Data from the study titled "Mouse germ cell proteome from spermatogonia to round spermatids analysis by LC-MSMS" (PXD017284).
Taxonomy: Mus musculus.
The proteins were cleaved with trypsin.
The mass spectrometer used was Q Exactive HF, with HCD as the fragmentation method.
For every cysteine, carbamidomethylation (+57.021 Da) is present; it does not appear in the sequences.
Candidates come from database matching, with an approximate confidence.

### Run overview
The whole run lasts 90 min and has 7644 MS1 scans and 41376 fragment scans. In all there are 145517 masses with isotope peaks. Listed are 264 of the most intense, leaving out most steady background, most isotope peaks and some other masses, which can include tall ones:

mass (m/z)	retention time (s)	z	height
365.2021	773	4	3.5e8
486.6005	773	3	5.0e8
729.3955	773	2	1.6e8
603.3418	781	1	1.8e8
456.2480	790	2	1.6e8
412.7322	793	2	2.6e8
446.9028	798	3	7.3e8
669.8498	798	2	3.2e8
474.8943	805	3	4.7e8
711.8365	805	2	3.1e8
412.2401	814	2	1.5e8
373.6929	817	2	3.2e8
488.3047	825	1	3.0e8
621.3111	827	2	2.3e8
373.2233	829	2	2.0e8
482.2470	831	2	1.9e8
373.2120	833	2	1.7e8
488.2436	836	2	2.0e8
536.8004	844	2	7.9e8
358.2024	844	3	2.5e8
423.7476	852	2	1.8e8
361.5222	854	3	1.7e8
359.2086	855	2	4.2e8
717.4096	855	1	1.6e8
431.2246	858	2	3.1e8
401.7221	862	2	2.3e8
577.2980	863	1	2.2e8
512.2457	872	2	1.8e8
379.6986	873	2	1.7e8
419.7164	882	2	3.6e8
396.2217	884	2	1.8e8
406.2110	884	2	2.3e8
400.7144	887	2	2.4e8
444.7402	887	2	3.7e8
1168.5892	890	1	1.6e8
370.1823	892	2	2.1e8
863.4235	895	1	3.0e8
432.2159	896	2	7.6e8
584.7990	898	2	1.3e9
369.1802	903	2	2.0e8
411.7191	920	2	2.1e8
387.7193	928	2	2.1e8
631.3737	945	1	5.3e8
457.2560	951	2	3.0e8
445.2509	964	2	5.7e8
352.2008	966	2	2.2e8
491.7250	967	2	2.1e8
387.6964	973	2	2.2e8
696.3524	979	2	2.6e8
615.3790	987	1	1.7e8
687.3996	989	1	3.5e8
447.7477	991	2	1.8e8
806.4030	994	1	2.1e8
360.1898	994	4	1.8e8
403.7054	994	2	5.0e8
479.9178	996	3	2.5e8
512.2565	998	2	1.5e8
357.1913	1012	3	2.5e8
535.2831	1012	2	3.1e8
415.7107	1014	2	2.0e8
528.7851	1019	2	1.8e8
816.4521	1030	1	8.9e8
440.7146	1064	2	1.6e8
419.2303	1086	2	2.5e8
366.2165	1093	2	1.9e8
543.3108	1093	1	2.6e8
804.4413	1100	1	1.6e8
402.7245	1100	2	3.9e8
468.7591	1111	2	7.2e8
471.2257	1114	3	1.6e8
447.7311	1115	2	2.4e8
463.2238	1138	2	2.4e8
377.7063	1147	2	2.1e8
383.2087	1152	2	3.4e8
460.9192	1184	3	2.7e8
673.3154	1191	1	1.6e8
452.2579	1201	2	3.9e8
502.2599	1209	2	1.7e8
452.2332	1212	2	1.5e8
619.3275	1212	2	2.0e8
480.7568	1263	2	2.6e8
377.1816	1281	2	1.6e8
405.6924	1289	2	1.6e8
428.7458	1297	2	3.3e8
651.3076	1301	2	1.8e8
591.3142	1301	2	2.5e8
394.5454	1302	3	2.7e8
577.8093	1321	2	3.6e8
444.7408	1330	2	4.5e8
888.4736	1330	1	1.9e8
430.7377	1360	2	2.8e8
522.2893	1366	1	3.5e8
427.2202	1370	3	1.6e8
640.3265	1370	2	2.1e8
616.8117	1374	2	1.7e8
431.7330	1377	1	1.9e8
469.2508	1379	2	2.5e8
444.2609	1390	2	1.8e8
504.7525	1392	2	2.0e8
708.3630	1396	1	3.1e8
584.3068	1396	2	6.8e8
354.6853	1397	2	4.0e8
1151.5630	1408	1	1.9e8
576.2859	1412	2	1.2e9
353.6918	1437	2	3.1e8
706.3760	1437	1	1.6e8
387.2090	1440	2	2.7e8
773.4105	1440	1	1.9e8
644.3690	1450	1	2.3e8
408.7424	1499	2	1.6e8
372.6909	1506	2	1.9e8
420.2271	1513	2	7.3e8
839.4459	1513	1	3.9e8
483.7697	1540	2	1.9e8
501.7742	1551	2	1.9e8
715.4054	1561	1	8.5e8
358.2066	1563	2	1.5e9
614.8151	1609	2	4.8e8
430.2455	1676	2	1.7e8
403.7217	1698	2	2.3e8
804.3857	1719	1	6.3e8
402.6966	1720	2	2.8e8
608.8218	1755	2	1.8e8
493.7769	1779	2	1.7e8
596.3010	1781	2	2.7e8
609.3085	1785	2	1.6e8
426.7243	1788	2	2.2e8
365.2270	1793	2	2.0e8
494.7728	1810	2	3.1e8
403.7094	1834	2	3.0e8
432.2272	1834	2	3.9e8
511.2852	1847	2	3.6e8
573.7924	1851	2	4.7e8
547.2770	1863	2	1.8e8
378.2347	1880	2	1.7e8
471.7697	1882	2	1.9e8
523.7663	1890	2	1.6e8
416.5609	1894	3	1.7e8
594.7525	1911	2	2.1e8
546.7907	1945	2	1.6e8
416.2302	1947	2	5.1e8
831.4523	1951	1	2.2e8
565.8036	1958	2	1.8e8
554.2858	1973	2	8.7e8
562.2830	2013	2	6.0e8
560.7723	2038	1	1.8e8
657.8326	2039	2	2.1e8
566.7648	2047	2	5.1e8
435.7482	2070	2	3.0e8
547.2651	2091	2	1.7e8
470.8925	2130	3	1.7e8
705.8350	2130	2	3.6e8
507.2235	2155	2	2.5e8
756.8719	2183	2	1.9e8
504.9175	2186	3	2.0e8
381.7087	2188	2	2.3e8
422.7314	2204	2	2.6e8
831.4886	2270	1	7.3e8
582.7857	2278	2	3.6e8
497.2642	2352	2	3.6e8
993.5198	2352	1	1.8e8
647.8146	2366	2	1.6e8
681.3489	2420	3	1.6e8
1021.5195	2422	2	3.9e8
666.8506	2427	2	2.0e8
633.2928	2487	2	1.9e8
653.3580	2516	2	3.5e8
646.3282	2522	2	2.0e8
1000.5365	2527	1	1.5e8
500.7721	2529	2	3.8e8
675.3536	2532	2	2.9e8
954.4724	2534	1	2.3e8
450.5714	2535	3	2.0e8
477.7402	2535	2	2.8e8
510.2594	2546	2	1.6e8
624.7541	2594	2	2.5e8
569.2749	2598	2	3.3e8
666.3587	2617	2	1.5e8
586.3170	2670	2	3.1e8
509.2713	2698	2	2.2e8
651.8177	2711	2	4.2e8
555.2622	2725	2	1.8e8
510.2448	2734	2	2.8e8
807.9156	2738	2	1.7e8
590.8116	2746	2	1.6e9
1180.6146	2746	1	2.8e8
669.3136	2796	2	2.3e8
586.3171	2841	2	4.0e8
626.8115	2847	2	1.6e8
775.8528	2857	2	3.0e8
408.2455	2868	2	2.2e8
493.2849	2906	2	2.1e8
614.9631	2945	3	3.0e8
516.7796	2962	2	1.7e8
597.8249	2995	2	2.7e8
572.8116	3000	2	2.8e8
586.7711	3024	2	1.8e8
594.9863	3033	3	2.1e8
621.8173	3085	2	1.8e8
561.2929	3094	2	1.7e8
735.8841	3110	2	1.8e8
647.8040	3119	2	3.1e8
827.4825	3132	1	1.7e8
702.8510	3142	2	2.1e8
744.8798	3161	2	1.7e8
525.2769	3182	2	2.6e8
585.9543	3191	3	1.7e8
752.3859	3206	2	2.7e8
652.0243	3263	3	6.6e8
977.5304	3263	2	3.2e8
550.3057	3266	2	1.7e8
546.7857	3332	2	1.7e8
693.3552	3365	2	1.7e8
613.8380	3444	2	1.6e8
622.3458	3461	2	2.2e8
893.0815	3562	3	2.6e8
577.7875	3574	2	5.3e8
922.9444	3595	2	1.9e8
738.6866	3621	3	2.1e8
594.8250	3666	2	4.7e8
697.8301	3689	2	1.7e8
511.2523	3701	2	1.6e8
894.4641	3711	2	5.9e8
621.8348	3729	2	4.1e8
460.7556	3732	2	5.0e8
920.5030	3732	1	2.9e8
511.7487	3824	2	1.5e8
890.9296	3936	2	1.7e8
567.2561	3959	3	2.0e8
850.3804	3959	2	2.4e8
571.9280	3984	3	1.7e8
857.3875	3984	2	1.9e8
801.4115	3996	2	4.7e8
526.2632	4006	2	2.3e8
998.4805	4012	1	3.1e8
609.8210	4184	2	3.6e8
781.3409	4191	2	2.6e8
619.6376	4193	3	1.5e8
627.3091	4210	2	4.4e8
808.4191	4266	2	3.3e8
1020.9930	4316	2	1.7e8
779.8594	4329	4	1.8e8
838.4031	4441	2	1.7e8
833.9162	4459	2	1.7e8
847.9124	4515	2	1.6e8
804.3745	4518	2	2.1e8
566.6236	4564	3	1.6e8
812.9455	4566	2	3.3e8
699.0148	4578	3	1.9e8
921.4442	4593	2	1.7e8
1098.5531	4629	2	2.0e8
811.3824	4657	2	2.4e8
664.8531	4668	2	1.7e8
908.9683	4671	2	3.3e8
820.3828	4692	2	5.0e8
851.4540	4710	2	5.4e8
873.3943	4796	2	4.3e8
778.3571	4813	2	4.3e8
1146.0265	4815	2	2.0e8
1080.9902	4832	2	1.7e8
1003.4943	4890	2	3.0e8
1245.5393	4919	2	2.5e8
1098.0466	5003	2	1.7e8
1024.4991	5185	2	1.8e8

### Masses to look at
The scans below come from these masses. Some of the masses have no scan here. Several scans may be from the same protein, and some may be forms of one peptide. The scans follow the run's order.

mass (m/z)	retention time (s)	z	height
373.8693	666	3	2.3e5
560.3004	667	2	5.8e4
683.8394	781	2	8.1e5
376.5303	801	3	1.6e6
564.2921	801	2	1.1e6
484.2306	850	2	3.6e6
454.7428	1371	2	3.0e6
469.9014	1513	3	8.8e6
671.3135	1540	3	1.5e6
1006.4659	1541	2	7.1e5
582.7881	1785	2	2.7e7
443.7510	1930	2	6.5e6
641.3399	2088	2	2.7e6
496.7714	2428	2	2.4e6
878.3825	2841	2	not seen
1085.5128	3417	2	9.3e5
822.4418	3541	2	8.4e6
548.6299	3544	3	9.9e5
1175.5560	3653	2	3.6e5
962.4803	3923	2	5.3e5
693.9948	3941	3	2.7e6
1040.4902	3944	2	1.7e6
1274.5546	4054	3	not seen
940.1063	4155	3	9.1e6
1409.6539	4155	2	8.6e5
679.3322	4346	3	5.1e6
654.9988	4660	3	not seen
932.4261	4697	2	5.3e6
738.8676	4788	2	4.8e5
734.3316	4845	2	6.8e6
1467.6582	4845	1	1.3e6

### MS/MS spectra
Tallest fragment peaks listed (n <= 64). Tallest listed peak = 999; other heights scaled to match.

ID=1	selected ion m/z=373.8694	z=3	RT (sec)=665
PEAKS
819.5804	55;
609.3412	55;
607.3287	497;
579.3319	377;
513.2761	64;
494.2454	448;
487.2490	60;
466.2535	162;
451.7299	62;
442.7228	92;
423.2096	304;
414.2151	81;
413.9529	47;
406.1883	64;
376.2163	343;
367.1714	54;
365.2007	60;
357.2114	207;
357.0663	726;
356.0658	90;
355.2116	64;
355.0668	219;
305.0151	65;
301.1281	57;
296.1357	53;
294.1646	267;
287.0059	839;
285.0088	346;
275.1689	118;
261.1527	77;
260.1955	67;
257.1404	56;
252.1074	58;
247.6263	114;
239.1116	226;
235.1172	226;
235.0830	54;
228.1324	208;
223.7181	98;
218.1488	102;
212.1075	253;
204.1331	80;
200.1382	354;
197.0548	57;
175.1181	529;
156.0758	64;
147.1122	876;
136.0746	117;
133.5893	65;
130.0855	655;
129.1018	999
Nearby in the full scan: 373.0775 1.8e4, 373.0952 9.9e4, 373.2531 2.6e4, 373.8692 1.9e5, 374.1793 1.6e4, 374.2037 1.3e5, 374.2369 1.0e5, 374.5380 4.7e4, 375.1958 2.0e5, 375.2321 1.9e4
Candidates, best first:
* RHEAIHTGAK [99%]
Protein: Myc-associated zinc finger protein (Maz, P56671)
Explained peaks: y1-H2O at 129.1018, y1 at 147.1122, y1-NH3 at 130.0855, b5 at 607.3287, b4 at 494.2454, a5 at 579.3319, y2-H2O at 200.1382, y4 at 376.2163, b3 at 423.2096, b2 at 294.1646, b3++ at 212.1075, b4-NH3++ at 239.1116, a4 at 466.2535, y3 at 275.1689, b4++ at 247.6263, y2 at 218.1488, b8-H2O++ at 442.7228, b7-H2O++ at 414.2151, y5 at 513.2761, b8++ at 451.7299, b9++ at 487.2490, y5++ at 257.1404, internal HTGA at 367.1714, internal HTG at 296.1357

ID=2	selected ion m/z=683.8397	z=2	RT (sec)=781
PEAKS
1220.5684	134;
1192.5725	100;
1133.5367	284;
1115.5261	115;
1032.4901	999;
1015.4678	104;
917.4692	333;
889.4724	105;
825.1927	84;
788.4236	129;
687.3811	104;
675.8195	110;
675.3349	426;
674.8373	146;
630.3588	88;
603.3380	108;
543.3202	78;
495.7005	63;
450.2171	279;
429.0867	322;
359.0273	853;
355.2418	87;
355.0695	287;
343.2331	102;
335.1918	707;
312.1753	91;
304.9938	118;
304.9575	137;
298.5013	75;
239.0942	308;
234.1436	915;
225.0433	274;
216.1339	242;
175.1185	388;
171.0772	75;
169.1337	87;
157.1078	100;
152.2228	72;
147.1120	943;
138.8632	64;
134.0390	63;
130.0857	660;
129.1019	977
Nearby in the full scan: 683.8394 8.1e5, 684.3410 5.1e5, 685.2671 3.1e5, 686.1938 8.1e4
Candidates, best first:
* RVVSTSGTEDTSK [99%]
Protein: Patatin-like phospholipase domain-containing protein 6 (Pnpla6, Q3TRM4)
Explained peaks: b10 at 1032.4901, y1-H2O at 129.1019, y1 at 147.1120, y2 at 234.1436, y3 at 335.1918, y1-NH3 at 130.0857, precursor-NH3++ at 675.3349, b9 at 917.4692, b11 at 1133.5367, y4 at 450.2171, y2-H2O at 216.1339, precursor-H2O++ at 674.8373, b12 at 1220.5684, b8 at 788.4236, b11-H2O at 1115.5261, a9 at 889.4724, b10-NH3 at 1015.4678, b7 at 687.3811, y12-H2O at 1192.5725, b6 at 630.3588, b3 at 355.2418, b5 at 543.3202

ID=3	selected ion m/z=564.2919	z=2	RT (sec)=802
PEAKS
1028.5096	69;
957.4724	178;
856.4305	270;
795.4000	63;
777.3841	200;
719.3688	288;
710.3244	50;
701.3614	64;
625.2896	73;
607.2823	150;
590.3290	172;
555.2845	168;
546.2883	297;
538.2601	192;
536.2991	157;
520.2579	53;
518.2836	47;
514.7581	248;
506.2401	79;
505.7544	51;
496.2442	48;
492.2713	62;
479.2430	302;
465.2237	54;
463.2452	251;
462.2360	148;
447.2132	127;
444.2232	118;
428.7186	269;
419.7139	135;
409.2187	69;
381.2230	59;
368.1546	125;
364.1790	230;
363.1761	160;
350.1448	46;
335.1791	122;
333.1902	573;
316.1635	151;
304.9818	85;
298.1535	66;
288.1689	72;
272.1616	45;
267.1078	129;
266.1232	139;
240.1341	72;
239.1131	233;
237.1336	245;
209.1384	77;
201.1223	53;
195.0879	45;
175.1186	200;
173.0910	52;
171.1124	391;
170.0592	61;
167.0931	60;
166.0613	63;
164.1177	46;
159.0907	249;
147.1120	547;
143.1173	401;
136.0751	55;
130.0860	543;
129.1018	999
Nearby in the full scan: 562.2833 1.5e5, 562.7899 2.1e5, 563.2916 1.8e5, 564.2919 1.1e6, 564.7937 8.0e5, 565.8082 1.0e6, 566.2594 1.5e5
Candidates, best first:
* VATHEKEWK [99%]
Protein: Host cell factor 1 (Hcfc1, Q61191)
Explained peaks: y1-H2O at 129.1018, y2 at 333.1902, y1 at 147.1120, y1-NH3 at 130.0860, a2 at 143.1173, b2 at 171.1124, y7++ at 479.2430, y5 at 719.3688, y6 at 856.4305, y6++ at 428.7186, immonium W at 159.0907, y8++ at 514.7581, internal TH at 239.1131, b7-H2O at 777.3841, b5 at 538.2601, y7 at 957.4724, y4 at 590.3290, precursor-H2O++ at 555.2845, y2-NH3 at 316.1635, y3 at 462.2360, y6-H2O++ at 419.7139, internal HE at 267.1078, internal THE at 368.1546, y3-H2O at 444.2232, y8-NH3++ at 506.2401, y8 at 1028.5096, b4 at 409.2187, y5-H2O at 701.3614, b7 at 795.4000, a4 at 381.2230, b5-H2O at 520.2579, internal AT at 173.0910, y8-H2O++ at 505.7544, internal THE-H2O at 350.1448, b3 at 272.1616

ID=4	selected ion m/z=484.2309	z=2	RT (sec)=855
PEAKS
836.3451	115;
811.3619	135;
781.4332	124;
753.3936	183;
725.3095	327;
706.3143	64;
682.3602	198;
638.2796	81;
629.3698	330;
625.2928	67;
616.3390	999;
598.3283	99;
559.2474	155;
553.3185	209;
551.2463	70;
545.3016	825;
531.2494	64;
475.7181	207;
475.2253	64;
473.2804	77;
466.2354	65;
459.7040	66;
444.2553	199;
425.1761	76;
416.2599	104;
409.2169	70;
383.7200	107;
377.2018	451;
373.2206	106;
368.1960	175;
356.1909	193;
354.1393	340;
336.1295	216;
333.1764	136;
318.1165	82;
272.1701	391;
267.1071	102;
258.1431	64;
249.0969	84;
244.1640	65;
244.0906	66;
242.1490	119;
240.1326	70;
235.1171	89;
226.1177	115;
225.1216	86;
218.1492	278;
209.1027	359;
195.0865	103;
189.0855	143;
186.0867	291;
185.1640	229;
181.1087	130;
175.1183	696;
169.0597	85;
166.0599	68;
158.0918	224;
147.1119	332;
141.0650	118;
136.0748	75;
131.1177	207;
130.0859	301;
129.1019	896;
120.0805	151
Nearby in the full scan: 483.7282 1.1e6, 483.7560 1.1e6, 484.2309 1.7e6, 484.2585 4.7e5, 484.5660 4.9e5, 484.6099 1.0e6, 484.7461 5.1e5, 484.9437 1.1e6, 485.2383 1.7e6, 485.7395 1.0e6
Candidates, best first:
* IQSSSMDAK selected as M+1 [85%]
* anything else [15%]
Explained peaks: y1-H2O at 129.1019, y1 at 147.1119, y7 at 725.3095, y1-NH3 at 130.0859, y2 at 218.1492, y3 at 333.1764, b2 at 242.1490, y8-NH3 at 836.3451, b2-NH3 at 225.1216, y6 at 638.2796, y5 at 551.2463
Likely co-fragmented peptide: ANVEHQLR, 2+, precursor 483.76. Ions: y1 at 175.1183, b2 at 186.0867, y3 at 416.2599, y4 at 553.3185, y5 at 682.3602, y6 at 781.4332

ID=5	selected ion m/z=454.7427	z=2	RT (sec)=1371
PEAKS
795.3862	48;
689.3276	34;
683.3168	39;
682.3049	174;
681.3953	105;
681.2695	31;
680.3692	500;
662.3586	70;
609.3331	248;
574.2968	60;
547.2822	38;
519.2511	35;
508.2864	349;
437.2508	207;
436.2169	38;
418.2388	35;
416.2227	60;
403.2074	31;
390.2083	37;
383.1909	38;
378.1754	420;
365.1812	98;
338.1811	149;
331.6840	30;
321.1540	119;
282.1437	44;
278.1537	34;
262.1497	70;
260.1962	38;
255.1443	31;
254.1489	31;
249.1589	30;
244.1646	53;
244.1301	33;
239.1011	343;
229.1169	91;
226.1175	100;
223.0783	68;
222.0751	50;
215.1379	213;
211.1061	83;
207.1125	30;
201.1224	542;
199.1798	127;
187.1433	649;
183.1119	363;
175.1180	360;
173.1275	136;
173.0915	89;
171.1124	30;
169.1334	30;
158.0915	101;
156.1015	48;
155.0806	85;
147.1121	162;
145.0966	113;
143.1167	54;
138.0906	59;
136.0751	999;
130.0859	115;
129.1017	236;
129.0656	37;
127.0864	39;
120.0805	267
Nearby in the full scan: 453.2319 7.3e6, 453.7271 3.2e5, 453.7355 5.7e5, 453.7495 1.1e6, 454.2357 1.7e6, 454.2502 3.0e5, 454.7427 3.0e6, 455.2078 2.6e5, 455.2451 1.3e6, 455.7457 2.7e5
Candidates, best first:
* EVATAVYR [99%]
Protein: Condensin-2 complex subunit G2 (Ncapg2, Q6DFV1)
Explained peaks: immonium Y at 136.0751, a2 at 201.1224, y6 at 680.3692, y1 at 175.1180, y4 at 508.2864, y5 at 609.3331, y3 at 437.2508, y2 at 338.1811, y2-NH3 at 321.1540, internal AT-CO at 145.0966, y1-NH3 at 158.0915, internal ATA-H2O at 226.1175, b2 at 229.1169, internal AT at 173.0915, internal AT-H2O at 155.0806, b2-H2O at 211.1061, y6-H2O at 662.3586, internal VA-CO at 143.1167, b3-H2O at 282.1437, b4-H2O at 383.1909, internal ATA at 244.1301, y6-H2O++ at 331.6840, internal VA at 171.1124

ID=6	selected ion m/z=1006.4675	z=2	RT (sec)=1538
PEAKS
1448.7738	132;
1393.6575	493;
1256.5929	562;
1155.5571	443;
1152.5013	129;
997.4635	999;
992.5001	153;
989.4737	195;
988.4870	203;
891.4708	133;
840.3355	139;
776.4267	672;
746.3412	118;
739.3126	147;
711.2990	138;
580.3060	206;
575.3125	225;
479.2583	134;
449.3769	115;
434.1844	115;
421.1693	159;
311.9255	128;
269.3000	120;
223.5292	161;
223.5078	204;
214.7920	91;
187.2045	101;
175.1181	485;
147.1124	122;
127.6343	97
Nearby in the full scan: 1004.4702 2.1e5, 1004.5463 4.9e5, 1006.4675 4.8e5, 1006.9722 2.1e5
Candidates, best first:
* QPETYHTYTTNTPTTTR [90%]
Protein: Host cell factor 1 (Hcfc1, Q61191)
Explained peaks: precursor-H2O++ at 997.4635, y11 at 1256.5929, y12 at 1393.6575, y1 at 175.1181, y10 at 1155.5571, y5 at 575.3125, y9 at 992.5001, b6-NH3 at 739.3126, b7-NH3 at 840.3355, y8 at 891.4708

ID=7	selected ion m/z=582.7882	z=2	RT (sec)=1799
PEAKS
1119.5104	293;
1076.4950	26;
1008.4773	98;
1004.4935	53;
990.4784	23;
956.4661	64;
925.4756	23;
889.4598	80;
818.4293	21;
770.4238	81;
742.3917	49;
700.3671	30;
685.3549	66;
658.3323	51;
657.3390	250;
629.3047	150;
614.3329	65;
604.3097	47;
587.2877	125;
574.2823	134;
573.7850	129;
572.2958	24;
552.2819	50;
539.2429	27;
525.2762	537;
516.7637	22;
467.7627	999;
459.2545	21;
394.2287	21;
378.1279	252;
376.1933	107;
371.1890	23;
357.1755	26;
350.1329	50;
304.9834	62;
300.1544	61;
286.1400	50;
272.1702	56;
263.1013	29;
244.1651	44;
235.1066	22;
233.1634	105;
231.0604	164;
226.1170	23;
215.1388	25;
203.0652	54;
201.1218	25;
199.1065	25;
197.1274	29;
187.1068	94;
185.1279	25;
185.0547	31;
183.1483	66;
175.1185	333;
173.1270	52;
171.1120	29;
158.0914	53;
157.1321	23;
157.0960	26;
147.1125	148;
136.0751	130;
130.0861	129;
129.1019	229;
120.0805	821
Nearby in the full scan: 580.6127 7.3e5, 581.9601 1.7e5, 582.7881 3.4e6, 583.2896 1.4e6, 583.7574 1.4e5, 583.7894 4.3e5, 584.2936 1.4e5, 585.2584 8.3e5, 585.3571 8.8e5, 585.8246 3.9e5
Candidates, best first: not identified

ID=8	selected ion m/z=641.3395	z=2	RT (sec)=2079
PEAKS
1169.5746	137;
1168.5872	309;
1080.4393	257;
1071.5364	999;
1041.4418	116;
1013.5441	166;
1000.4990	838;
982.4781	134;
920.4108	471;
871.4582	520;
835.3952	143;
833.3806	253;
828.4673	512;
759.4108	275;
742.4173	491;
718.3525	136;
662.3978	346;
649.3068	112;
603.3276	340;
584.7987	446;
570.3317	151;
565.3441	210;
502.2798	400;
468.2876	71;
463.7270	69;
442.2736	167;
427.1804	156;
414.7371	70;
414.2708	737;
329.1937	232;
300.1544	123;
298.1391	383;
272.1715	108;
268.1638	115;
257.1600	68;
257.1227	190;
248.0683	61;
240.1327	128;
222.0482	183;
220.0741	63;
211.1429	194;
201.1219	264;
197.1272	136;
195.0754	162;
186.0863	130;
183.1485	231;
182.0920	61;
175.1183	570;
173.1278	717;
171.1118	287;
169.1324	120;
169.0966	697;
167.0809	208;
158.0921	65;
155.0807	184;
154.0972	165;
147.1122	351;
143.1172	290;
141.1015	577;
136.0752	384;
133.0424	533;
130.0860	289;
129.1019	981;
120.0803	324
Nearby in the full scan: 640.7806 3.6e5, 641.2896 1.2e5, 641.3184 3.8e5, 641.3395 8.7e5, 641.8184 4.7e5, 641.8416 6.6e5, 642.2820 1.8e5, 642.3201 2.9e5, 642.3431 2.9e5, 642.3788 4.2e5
Candidates, best first:
* IPAEETAQLGPR [99%]
Protein: Spatacsin (Spg11, Q3UHA3)
Explained peaks: y10 at 1071.5364, y9 at 1000.4990, y1 at 175.1183, y8 at 871.4582, y7 at 742.4173, y11++ at 584.7987, internal PAE at 298.1391, y11 at 1168.5872, y3 at 329.1937, a2 at 183.1485, b2 at 211.1429, y4 at 442.2736, internal PAEE at 427.1804, y5 at 570.3317, internal LGP at 268.1638, y2 at 272.1715, y1-NH3 at 158.0921
Likely co-fragmented peptide: SLCSDDTPMVR, 2+, precursor 640.78. Ions: b2 at 201.1219, y4 at 502.2798, y5 at 603.3276, y6 at 718.3525, y7 at 833.3806, y8 at 920.4108, y9 at 1080.4393

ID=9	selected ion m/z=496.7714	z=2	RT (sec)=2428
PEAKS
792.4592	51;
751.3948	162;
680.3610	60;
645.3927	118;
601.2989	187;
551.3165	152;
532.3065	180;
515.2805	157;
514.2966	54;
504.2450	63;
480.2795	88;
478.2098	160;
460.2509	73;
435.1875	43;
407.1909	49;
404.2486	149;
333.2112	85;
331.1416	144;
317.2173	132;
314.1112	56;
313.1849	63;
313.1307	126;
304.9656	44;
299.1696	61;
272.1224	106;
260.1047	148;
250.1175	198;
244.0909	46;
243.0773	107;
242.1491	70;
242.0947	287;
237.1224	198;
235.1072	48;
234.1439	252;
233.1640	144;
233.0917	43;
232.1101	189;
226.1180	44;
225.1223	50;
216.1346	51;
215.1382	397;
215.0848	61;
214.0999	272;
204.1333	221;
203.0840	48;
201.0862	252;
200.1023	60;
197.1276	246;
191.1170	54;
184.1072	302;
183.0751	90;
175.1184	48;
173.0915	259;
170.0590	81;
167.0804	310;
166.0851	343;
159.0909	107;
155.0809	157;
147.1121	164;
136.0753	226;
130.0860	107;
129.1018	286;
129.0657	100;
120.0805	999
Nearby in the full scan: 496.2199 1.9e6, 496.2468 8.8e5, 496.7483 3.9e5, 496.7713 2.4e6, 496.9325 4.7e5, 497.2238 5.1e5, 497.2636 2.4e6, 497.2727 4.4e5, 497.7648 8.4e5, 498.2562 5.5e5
Candidates, best first:
* EAFIQAVSK [99%]
Protein: Condensin-2 complex subunit G2 (Ncapg2, Q6DFV1)
Explained peaks: immonium F at 120.0805, y1-H2O at 129.1018, a2 at 173.0915, b2 at 201.0862, y2 at 234.1439, y5 at 532.3065, y1 at 147.1121, y5-NH3 at 515.2805, y4 at 404.2486, y6 at 645.3927, y1-NH3 at 130.0860, b2-H2O at 183.0751, y3 at 333.2112, internal AFIQ at 460.2509, internal IQA at 313.1849, internal QAV at 299.1696, y5-H2O at 514.2966, y7 at 792.4592, y2-H2O at 216.1346

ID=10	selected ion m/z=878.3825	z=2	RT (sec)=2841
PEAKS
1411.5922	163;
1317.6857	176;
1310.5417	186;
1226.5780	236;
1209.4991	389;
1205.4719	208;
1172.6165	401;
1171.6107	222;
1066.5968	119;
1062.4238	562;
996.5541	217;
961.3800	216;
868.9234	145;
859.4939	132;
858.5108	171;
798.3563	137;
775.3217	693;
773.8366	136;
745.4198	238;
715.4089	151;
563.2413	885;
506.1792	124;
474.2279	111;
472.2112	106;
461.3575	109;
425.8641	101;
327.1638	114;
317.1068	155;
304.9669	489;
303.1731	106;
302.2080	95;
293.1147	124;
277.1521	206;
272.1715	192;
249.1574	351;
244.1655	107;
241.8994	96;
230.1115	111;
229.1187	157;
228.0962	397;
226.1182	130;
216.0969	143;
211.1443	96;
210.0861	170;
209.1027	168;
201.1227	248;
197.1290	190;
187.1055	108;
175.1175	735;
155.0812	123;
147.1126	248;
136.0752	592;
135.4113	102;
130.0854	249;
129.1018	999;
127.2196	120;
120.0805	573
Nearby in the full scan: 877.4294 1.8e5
Candidates, best first:
* ASSVTTFTGEPN[Deamidated]MCPR [99%]
Protein: Cysteine-rich protein 2 (Crip2, Q9DCT8)
Explained peaks: y4 at 563.2413, y1 at 175.1175, y6 at 775.3217, immonium F at 120.0805, y9 at 1062.4238, b3-H2O at 228.0962, y10 at 1209.4991, y8 at 961.3800, y2 at 272.1715, y11 at 1310.5417, y12 at 1411.5922, b4-H2O at 327.1638

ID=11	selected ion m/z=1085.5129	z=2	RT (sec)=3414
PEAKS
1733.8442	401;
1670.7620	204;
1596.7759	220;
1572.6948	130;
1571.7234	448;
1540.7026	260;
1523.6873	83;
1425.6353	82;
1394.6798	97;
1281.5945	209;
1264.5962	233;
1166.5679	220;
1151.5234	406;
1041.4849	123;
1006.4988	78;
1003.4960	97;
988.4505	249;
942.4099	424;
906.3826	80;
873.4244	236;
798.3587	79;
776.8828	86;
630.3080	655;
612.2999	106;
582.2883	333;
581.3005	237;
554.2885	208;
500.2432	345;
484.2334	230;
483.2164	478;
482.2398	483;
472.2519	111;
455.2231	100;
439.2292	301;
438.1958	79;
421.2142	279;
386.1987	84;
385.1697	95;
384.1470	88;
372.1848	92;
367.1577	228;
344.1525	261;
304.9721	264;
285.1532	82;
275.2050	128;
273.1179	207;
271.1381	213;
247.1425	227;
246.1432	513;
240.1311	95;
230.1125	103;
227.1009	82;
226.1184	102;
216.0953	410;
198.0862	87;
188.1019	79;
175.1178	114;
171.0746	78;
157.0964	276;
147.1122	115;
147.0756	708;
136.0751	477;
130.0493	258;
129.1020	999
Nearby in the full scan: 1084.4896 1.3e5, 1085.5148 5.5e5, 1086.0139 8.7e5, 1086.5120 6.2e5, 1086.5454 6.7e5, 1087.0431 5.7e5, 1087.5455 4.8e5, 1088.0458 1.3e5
Candidates, best first:
* GVNTGAVGSYIYDKDPEGTVQ [99%]
Protein: Cysteine-rich protein 2 (Crip2, Q9DCT8)
Explained peaks: a2 at 129.1020, y1 at 147.0756, y6 at 630.3080, y2 at 246.1432, b6-NH3 at 483.2164, immonium Y at 136.0751, y14 at 1571.7234, internal NT at 216.0953, y10 at 1151.5234, b6 at 500.2432, b7-NH3 at 582.2883, b2 at 157.0964, internal NTGA at 344.1525, y1-NH3 at 130.0493, y9 at 988.4505, b7-H2O at 581.3005, y8 at 873.4244, y11 at 1264.5962, internal PEGTV at 484.2334, b3 at 271.1381, internal NTG at 273.1179, a6 at 472.2519, y6-H2O at 612.2999, internal TGA at 230.1125, internal PEGT at 385.1697, b4 at 372.1848, internal NT-H2O at 198.0862, y4-H2O at 386.1987, b15-NH3 at 1523.6873, internal PE at 227.1009, internal GAVG at 285.1532, internal NT-CO at 188.1019

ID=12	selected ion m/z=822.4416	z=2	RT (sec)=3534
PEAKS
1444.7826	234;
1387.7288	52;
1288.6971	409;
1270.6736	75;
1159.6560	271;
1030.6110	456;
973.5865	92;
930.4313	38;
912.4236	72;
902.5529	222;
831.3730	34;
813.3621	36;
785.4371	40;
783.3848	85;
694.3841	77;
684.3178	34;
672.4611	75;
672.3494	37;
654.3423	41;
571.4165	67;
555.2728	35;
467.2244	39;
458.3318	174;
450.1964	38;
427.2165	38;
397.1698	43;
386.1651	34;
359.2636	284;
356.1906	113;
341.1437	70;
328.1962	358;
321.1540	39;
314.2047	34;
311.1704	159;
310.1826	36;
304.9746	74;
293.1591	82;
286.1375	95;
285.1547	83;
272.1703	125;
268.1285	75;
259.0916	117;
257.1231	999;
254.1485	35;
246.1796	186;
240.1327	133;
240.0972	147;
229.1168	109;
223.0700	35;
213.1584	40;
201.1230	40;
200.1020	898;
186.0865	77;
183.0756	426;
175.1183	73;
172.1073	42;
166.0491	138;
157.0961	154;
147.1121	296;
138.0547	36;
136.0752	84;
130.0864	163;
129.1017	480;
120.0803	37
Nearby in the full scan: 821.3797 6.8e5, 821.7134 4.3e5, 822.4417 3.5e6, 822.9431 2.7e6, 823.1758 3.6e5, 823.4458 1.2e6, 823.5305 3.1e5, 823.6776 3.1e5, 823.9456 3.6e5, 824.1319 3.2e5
Candidates, best first:
* AQGVEEGATETLVLVK [99%]
Protein: Inactive tyrosine-protein kinase 7 (Ptk7, Q8BKG3)
Explained peaks: b3 at 257.1231, b2 at 200.1020, y1-H2O at 129.1017, y10 at 1030.6110, b2-NH3 at 183.0756, y12 at 1288.6971, a4 at 328.1962, y1 at 147.1121, y3 at 359.2636, y11 at 1159.6560, y14 at 1444.7826, y8 at 902.5529, y2 at 246.1796, y4 at 458.3318, y1-NH3 at 130.0864, internal GV at 157.0961, b3-NH3 at 240.0972, internal EE at 259.0916, b4 at 356.1906, internal VE at 229.1168, internal GVE at 286.1375, y9 at 973.5865, internal QGV at 285.1547, y13++ at 694.3841, internal QG at 186.0865, internal GVE-H2O at 268.1285, y6 at 672.4611, y12-H2O at 1270.6736, y5 at 571.4165, a2 at 172.1073, internal LV at 213.1584, internal VE-CO at 201.1230, b5-H2O at 467.2244, internal TLV at 314.2047

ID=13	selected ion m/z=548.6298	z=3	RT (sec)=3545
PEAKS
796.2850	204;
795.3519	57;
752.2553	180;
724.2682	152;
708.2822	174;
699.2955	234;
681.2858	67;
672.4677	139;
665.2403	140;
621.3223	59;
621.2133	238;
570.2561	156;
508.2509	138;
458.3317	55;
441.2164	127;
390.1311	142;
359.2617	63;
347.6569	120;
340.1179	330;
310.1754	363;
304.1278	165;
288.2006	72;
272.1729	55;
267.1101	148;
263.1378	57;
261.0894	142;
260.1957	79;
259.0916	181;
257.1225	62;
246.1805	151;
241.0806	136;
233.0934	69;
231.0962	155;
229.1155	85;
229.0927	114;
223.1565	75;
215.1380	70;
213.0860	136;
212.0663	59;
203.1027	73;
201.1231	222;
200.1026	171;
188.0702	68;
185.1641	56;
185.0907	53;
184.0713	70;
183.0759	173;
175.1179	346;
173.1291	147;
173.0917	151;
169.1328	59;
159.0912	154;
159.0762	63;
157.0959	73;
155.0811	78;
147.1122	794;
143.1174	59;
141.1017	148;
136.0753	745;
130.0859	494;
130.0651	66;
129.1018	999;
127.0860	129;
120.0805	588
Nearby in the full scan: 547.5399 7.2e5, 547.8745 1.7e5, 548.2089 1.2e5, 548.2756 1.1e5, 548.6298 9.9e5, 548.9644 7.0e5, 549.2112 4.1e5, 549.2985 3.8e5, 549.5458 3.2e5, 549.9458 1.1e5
Same neutral mass as scan 12, at another charge and at about the same time. Recurring here: scan 12's b2, b3, y1, y2, y3, y4 and y6.
Candidates, best first:
* AQGVEEGATETLVLVK [90%]
Protein: Inactive tyrosine-protein kinase 7 (Ptk7, Q8BKG3)
Explained peaks: y1-H2O at 129.1018, y1 at 147.1122, y1-NH3 at 130.0859, b2-NH3 at 183.0759, b2 at 200.1026, y2 at 246.1805, y6 at 672.4677, y3 at 359.2617, b3 at 257.1225, y4 at 458.3317

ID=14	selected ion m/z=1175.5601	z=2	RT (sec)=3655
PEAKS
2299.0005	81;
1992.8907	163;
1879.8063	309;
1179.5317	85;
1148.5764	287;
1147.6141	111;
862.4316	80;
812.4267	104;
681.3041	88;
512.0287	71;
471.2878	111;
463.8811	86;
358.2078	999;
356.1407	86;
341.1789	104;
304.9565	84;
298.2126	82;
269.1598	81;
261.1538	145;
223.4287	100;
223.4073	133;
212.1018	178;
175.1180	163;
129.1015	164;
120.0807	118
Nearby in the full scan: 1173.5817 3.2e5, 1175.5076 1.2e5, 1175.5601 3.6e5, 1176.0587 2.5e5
Candidates, best first:
* TSRPQELPVYSDDFEDLPNK [90%]
Protein: Histone-lysine N-methyltransferase SETD2 (Setd2, E9Q5F9)
Explained peaks: y3 at 358.2078, b16 at 1879.8063, internal PN at 212.1018, y1-H2O at 129.1015, b17 at 1992.8907, y2 at 261.1538, immonium F at 120.0807, y4 at 471.2878, b7 at 812.4267, y3-NH3 at 341.1789, y10 at 1179.5317, y7 at 862.4316

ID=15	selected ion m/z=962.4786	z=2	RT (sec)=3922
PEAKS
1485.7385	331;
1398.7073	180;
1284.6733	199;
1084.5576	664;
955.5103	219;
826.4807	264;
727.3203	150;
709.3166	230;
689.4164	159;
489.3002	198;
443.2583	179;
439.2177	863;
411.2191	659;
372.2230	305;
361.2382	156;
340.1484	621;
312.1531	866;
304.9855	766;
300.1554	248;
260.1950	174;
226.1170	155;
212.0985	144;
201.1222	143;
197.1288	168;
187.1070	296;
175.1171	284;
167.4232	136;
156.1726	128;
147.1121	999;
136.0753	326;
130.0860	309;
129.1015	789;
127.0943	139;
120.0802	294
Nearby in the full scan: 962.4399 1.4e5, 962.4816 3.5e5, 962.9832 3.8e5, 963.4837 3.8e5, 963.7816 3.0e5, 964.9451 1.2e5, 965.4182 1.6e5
Candidates, best first:
* [Gln->pyro-Glu]-QDIVSNSLEEHTVQTLK [99%]
Protein: Histone-lysine N-methyltransferase SETD2 (Setd2, E9Q5F9)
Explained peaks: y1 at 147.1121, a3 at 312.1531, b4 at 439.2177, y1-H2O at 129.1015, y9 at 1084.5576, a4 at 411.2191, b3 at 340.1484, y13 at 1485.7385, y1-NH3 at 130.0860, internal VS at 187.1070, y7 at 826.4807, b7-H2O at 709.3166, y8 at 955.5103, y11 at 1284.6733, y4 at 489.3002, y12 at 1398.7073, y2 at 260.1950, y6 at 689.4164, y3 at 361.2382, b7 at 727.3203, internal SL at 201.1222

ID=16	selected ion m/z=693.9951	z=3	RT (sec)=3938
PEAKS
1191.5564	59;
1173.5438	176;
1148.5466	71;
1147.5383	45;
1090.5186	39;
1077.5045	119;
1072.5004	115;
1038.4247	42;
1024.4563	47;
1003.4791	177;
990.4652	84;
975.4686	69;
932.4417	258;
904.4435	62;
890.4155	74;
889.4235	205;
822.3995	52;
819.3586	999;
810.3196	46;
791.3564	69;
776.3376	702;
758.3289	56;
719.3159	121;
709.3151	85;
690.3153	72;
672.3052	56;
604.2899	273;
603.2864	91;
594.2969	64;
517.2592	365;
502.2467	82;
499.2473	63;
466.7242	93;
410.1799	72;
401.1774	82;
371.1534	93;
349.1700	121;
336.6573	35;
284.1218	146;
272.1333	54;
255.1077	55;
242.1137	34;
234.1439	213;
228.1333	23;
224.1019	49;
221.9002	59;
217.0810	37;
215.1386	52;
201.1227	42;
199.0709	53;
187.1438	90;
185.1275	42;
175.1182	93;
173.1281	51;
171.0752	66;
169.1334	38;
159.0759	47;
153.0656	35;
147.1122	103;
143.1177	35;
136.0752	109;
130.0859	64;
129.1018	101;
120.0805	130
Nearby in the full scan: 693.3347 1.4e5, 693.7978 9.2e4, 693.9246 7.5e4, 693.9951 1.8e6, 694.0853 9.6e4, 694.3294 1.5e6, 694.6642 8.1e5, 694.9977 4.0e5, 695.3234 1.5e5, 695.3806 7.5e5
Candidates, best first:
* DRPSFSEIASTLGDSPADSK [99%]
Protein: Inactive tyrosine-protein kinase 7 (Ptk7, Q8BKG3)
Explained peaks: b7 at 819.3586, y8 at 776.3376, y5 at 517.2592, y6 at 604.2899, b8 at 932.4417, y2 at 234.1439, y9 at 889.4235, b9 at 1003.4791, b11-H2O at 1173.5438, internal PAD at 284.1218, immonium F at 120.0805, y7 at 719.3159, y3 at 349.1700, y11 at 1077.5045, b10-H2O at 1072.5004, y1 at 147.1122, y1-H2O at 129.1018, internal DSPA at 371.1534, b8++ at 466.7242, b5 at 603.2864, internal TL-CO at 187.1438, y10 at 990.4652, b9++ at 502.2467, b7-H2O++ at 401.1774, b6 at 690.3153, b7++ at 410.1799, y12 at 1148.5466, y1-NH3 at 130.0859, y5-H2O at 499.2473, a8 at 904.4435, b11 at 1191.5564, b6-H2O at 672.3052, y8-H2O at 758.3289, b2-NH3 at 255.1077, b2 at 272.1333, internal SE-H2O at 199.0709, internal TL at 215.1386, internal AS at 159.0759, internal IA at 185.1275, b10 at 1090.5186, internal SE at 217.0810, b6-H2O++ at 336.6573

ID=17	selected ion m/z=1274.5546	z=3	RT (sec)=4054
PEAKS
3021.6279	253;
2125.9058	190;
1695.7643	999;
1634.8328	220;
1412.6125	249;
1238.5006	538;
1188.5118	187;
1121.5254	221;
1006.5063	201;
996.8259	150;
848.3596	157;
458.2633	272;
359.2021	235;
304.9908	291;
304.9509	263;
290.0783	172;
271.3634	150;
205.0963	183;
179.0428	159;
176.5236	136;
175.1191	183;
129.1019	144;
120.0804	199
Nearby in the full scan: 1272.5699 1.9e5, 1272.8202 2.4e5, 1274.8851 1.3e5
Candidates, best first: no confident match

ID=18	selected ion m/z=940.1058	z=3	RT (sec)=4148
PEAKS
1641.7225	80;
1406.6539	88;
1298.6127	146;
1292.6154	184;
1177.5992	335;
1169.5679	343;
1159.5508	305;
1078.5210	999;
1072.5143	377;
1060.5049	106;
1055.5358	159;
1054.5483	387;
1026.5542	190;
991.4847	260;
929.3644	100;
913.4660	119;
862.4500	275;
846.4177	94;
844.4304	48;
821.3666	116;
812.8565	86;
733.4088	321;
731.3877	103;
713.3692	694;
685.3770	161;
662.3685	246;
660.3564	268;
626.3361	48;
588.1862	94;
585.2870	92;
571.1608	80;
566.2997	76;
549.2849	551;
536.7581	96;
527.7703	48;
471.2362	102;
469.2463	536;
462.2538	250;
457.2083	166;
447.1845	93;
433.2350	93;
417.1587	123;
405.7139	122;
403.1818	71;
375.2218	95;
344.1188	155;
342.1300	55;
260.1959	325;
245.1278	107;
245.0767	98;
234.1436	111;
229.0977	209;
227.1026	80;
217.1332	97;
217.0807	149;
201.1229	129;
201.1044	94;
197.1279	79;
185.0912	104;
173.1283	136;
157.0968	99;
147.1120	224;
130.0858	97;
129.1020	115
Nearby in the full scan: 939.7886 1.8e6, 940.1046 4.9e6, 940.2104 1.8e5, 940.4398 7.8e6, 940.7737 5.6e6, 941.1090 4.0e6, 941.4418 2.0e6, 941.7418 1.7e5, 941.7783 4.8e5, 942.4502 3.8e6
Candidates, best first:
* SPQRPFPMIDENNDVSEEALSSDIK [99%]
Protein: DNA repair protein SWI5 homolog (Swi5, A0A0A0MQ99)
Explained peaks: y10 at 1078.5210, b6 at 713.3692, y5 at 549.2849, b4 at 469.2463, b9 at 1054.5483, b10 at 1169.5679, y11 at 1177.5992, y2 at 260.1959, y7 at 733.4088, y8 at 862.4500, y9 at 991.4847, y4 at 462.2538, y6 at 662.3685, y1 at 147.1120, internal PM at 229.0977, a9 at 1026.5542, y12 at 1292.6154, internal PMID at 457.2083, a6 at 685.3770, internal NND at 344.1188, internal SE at 217.0807, b11 at 1298.6127, internal SEEA at 417.1587, b7++ at 405.7139, b14++ at 821.3666, y1-H2O at 129.1020, internal PF at 245.1278, y10-H2O at 1060.5049, b2 at 185.0912, b8++ at 471.2362, a2 at 157.0968, internal DE at 245.0767, y1-NH3 at 130.0858, internal PF-CO at 217.1332, y3 at 375.2218, internal PM-CO at 201.1044, b10++ at 585.2870, y13 at 1406.6539, b14-NH3++ at 812.8565, b14 at 1641.7225, b5 at 566.2997, internal LSSD at 403.1818, y8-H2O at 844.4304, internal PQRPF at 626.3361, b9++ at 527.7703
Likely co-fragmented peptide: SLGTGAPVIESPYGESISPEDAPESISK, 3+, precursor 939.79. Ions: b2 at 201.1229, y2 at 234.1436, y6 at 660.3564, y7 at 731.3877, y8 at 846.4177, y10 at 1072.5143

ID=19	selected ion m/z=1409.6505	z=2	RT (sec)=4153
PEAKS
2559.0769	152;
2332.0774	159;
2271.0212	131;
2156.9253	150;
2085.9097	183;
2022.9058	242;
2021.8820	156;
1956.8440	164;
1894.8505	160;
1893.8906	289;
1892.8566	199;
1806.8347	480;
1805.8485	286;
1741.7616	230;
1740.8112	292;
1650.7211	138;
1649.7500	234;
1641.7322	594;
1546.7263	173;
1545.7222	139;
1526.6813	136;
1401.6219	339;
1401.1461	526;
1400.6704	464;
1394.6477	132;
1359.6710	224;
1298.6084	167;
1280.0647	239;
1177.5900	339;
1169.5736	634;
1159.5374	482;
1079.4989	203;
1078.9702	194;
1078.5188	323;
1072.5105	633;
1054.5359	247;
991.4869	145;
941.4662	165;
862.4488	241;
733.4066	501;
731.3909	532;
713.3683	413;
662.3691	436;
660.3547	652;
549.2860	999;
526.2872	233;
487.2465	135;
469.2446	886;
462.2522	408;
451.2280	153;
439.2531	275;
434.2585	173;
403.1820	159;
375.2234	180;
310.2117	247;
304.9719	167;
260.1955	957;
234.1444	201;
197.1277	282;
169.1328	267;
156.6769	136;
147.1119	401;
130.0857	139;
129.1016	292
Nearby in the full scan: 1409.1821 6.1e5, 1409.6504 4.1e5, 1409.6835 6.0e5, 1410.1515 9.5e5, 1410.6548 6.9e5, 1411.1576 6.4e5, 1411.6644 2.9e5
The same neutral mass as scan 18, in a different charge state and at about the same time. Recurring here: scan 18's y4, y5, y6, y7, y8, y9, y10 and y11.
Candidates, best first:
* SPQRPFPMIDENNDVSEEALSSDIK [99%]
Protein: DNA repair protein SWI5 homolog (Swi5, A0A0A0MQ99)
Explained peaks: y5 at 549.2860, y2 at 260.1955, b4 at 469.2446, b10 at 1169.5736, b14 at 1641.7322, precursor-NH3++ at 1401.1461, y7 at 733.4066, precursor-H2O++ at 1400.6704, y6 at 662.3691, b6 at 713.3683, y4 at 462.2522, y1 at 147.1119, y11 at 1177.5900, y10 at 1078.5188, y1-H2O at 129.1016, b15 at 1740.8112, b9 at 1054.5359, y8 at 862.4488, b23++ at 1280.0647, y15 at 1649.7500, b19++ at 1078.9702, b18 at 2085.9097, y3 at 375.2234, b11 at 1298.6084, b8 at 941.4662, b17 at 1956.8440, y21-H2O at 2332.0774, internal LSSD at 403.1820, b19 at 2156.9253, y9 at 991.4869, y1-NH3 at 130.0857, b13 at 1526.6813, b12-H2O at 1394.6477

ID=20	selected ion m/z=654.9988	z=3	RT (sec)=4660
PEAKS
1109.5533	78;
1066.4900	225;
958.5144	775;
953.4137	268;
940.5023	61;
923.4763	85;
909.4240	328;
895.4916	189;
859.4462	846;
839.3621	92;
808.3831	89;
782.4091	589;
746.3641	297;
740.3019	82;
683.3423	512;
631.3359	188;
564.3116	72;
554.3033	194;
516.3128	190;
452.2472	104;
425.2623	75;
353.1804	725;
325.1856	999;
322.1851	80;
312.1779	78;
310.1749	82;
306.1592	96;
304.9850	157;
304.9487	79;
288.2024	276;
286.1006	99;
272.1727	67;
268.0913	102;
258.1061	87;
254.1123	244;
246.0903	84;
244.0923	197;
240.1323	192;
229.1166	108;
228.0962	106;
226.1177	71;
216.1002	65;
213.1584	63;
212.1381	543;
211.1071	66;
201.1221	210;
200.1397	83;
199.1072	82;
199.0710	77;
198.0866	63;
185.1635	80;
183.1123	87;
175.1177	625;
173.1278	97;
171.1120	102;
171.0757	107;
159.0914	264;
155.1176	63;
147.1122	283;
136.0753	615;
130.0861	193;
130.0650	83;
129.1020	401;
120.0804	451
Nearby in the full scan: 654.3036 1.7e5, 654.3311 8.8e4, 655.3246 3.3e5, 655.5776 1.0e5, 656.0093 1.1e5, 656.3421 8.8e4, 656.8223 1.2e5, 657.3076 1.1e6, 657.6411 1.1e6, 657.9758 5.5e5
Candidates, best first:
* MNVEHEVNLLVEEIHR selected as M+2 [99%]
Protein: Costars family protein ABRACL (Abracl, Q4KML4)
Explained peaks: y1 at 175.1177, y6 at 782.4091, y5 at 683.3423, b8 at 953.4137, b9 at 1066.4900, y4 at 554.3033, y7 at 895.4916, b7 at 839.3621, b2 at 246.0903, b6 at 740.3019, y2 at 312.1779, y3 at 425.2623

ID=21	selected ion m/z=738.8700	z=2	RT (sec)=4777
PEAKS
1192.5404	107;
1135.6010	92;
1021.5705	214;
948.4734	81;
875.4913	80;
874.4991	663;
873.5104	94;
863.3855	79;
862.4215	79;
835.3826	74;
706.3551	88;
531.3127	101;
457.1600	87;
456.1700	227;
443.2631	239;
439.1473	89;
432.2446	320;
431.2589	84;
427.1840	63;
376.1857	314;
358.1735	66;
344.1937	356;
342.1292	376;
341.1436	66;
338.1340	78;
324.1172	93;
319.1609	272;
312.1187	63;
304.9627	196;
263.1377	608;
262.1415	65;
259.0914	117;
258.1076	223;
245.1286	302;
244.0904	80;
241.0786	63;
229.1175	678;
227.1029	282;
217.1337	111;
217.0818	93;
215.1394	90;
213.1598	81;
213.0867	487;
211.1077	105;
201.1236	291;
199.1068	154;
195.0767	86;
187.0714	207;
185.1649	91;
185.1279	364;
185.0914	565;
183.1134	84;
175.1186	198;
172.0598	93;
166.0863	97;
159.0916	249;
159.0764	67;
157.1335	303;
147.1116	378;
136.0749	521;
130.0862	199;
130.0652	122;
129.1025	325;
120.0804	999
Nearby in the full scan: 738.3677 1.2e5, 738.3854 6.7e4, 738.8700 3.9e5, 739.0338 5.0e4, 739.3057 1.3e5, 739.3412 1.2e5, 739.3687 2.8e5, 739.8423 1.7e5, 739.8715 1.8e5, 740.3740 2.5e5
Candidates, best first:
* DPENFPFVVLGN[Deamidated]K [99%]
Protein: Ras-related protein Rab-7a (Rab7a, P51150)
Explained peaks: immonium F at 120.0804, y8 at 874.4991, a2 at 185.0914, b2 at 213.0867, y1 at 147.1116, b3 at 342.1292, internal PFV at 344.1937, y1-H2O at 129.1025, y4 at 432.2446, y3 at 319.1609, internal PFVV at 443.2631, b4 at 456.1700, y9 at 1021.5705, y1-NH3 at 130.0862, y5 at 531.3127, b3-H2O at 324.1172, b4-NH3 at 439.1473, b2-H2O at 195.0767, internal PEN at 341.1436, y2 at 262.1415

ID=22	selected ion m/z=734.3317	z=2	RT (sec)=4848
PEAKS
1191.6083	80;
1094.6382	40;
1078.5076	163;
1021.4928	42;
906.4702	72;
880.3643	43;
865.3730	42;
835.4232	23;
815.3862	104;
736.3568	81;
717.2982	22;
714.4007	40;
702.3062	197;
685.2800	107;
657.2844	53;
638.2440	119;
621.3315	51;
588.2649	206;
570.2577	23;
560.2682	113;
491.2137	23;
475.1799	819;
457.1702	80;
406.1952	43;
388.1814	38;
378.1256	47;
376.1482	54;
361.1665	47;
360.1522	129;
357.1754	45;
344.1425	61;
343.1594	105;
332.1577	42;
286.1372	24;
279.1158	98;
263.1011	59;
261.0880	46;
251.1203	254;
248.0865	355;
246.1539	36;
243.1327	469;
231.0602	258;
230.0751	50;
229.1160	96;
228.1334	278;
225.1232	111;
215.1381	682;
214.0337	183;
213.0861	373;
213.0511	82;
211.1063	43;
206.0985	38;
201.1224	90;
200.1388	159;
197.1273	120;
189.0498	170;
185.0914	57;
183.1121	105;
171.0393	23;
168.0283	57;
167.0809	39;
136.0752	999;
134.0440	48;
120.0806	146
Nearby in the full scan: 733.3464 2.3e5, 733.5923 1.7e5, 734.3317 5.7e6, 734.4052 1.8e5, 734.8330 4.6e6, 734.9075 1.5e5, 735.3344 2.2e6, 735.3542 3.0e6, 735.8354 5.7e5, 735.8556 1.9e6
Candidates, best first:
* ELYPDFDLNLND [99%]
Protein: DNA repair protein SWI5 homolog (Swi5, A0A0A0MQ99)
Explained peaks: immonium Y at 136.0752, internal PDFD at 475.1799, a2 at 215.1381, b2 at 243.1327, y2 at 248.0865, y2-NH3 at 231.0602, internal PDFDL at 588.2649, internal PDFDLN at 702.3062, immonium F at 120.0806, internal PDF at 360.1522, b2-H2O at 225.1232, y3-H2O at 343.1594, y3-NH3 at 344.1425, internal YPD at 376.1482, y2-H2O at 230.0751, y1 at 134.0440, internal DFD at 378.1256, y3 at 361.1665, b7 at 880.3643, b3 at 406.1952, b3-H2O at 388.1814, internal DFDL at 491.2137

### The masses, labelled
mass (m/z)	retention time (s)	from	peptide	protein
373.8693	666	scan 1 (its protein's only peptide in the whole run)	RHEAIHTGAK	Maz (rests on one peptide)
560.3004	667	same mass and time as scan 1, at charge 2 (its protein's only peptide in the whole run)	RHEAIHTGAK	Maz (rests on one peptide)
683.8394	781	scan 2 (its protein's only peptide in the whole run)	RVVSTSGTEDTSK	Pnpla6 (rests on one peptide)
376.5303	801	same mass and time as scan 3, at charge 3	VATHEKEWK	Hcfc1
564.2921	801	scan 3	VATHEKEWK	Hcfc1
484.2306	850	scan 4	IQSSSMDAK selected as M+1	-
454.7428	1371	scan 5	EVATAVYR	Ncapg2
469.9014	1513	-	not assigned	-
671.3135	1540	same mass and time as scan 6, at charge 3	QPETYHTYTTNTPTTTR	Hcfc1
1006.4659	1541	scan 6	QPETYHTYTTNTPTTTR	Hcfc1
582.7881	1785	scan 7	not assigned	-
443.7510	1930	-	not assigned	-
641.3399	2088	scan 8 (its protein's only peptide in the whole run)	IPAEETAQLGPR	Spg11 (rests on one peptide)
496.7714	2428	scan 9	EAFIQAVSK	Ncapg2
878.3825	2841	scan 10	ASSVTTFTGEPN[Deamidated]MCPR	Crip2
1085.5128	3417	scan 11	GVNTGAVGSYIYDKDPEGTVQ	Crip2
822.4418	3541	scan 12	AQGVEEGATETLVLVK	Ptk7
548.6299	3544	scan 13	AQGVEEGATETLVLVK	Ptk7
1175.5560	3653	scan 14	TSRPQELPVYSDDFEDLPNK	Setd2
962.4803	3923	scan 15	[Gln->pyro-Glu]-QDIVSNSLEEHTVQTLK	Setd2
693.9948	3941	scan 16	DRPSFSEIASTLGDSPADSK	Ptk7
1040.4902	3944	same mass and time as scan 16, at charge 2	DRPSFSEIASTLGDSPADSK	Ptk7
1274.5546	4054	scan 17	not assigned	-
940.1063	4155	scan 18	SPQRPFPMIDENNDVSEEALSSDIK	Swi5
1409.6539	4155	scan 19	SPQRPFPMIDENNDVSEEALSSDIK	Swi5
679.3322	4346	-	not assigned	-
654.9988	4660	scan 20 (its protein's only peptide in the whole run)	MNVEHEVNLLVEEIHR selected as M+2	Abracl (rests on one peptide)
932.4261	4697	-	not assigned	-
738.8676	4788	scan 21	DPENFPFVVLGN[Deamidated]K	Rab7a
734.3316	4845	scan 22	ELYPDFDLNLND	Swi5
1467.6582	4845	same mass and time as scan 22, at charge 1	ELYPDFDLNLND	Swi5

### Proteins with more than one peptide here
- Scans 3 and 6: 2 peptides of Host cell factor 1 (Hcfc1, Q61191). These scans cover residues 283-291 and 1232-1248 of its 2045 residues.
- Scans 5 and 9: 2 peptides of Condensin-2 complex subunit G2 (Ncapg2, Q6DFV1). These scans cover residues 5-13 and 1098-1105 of its 1138 residues.
- Scans 10 and 11: 2 peptides of Cysteine-rich protein 2 (Crip2, Q9DCT8). These scans cover residues 113-128 and 187-207 of its 208 residues.
- Scans 12, 13 and 16: 2 peptides of Inactive tyrosine-protein kinase 7 (Ptk7, Q8BKG3). These scans cover residues 807-822 and 1042-1061 of its 1062 residues.
- Scans 14 and 15: 2 peptides of Histone-lysine N-methyltransferase SETD2 (Setd2, E9Q5F9). These scans cover residues 257-273 and 1168-1187 of its 2537 residues.
- Scans 18, 19 and 22: 2 peptides of DNA repair protein SWI5 homolog (Swi5, A0A0A0MQ99). These scans cover residues 36-60 and 120-131 of its 131 residues.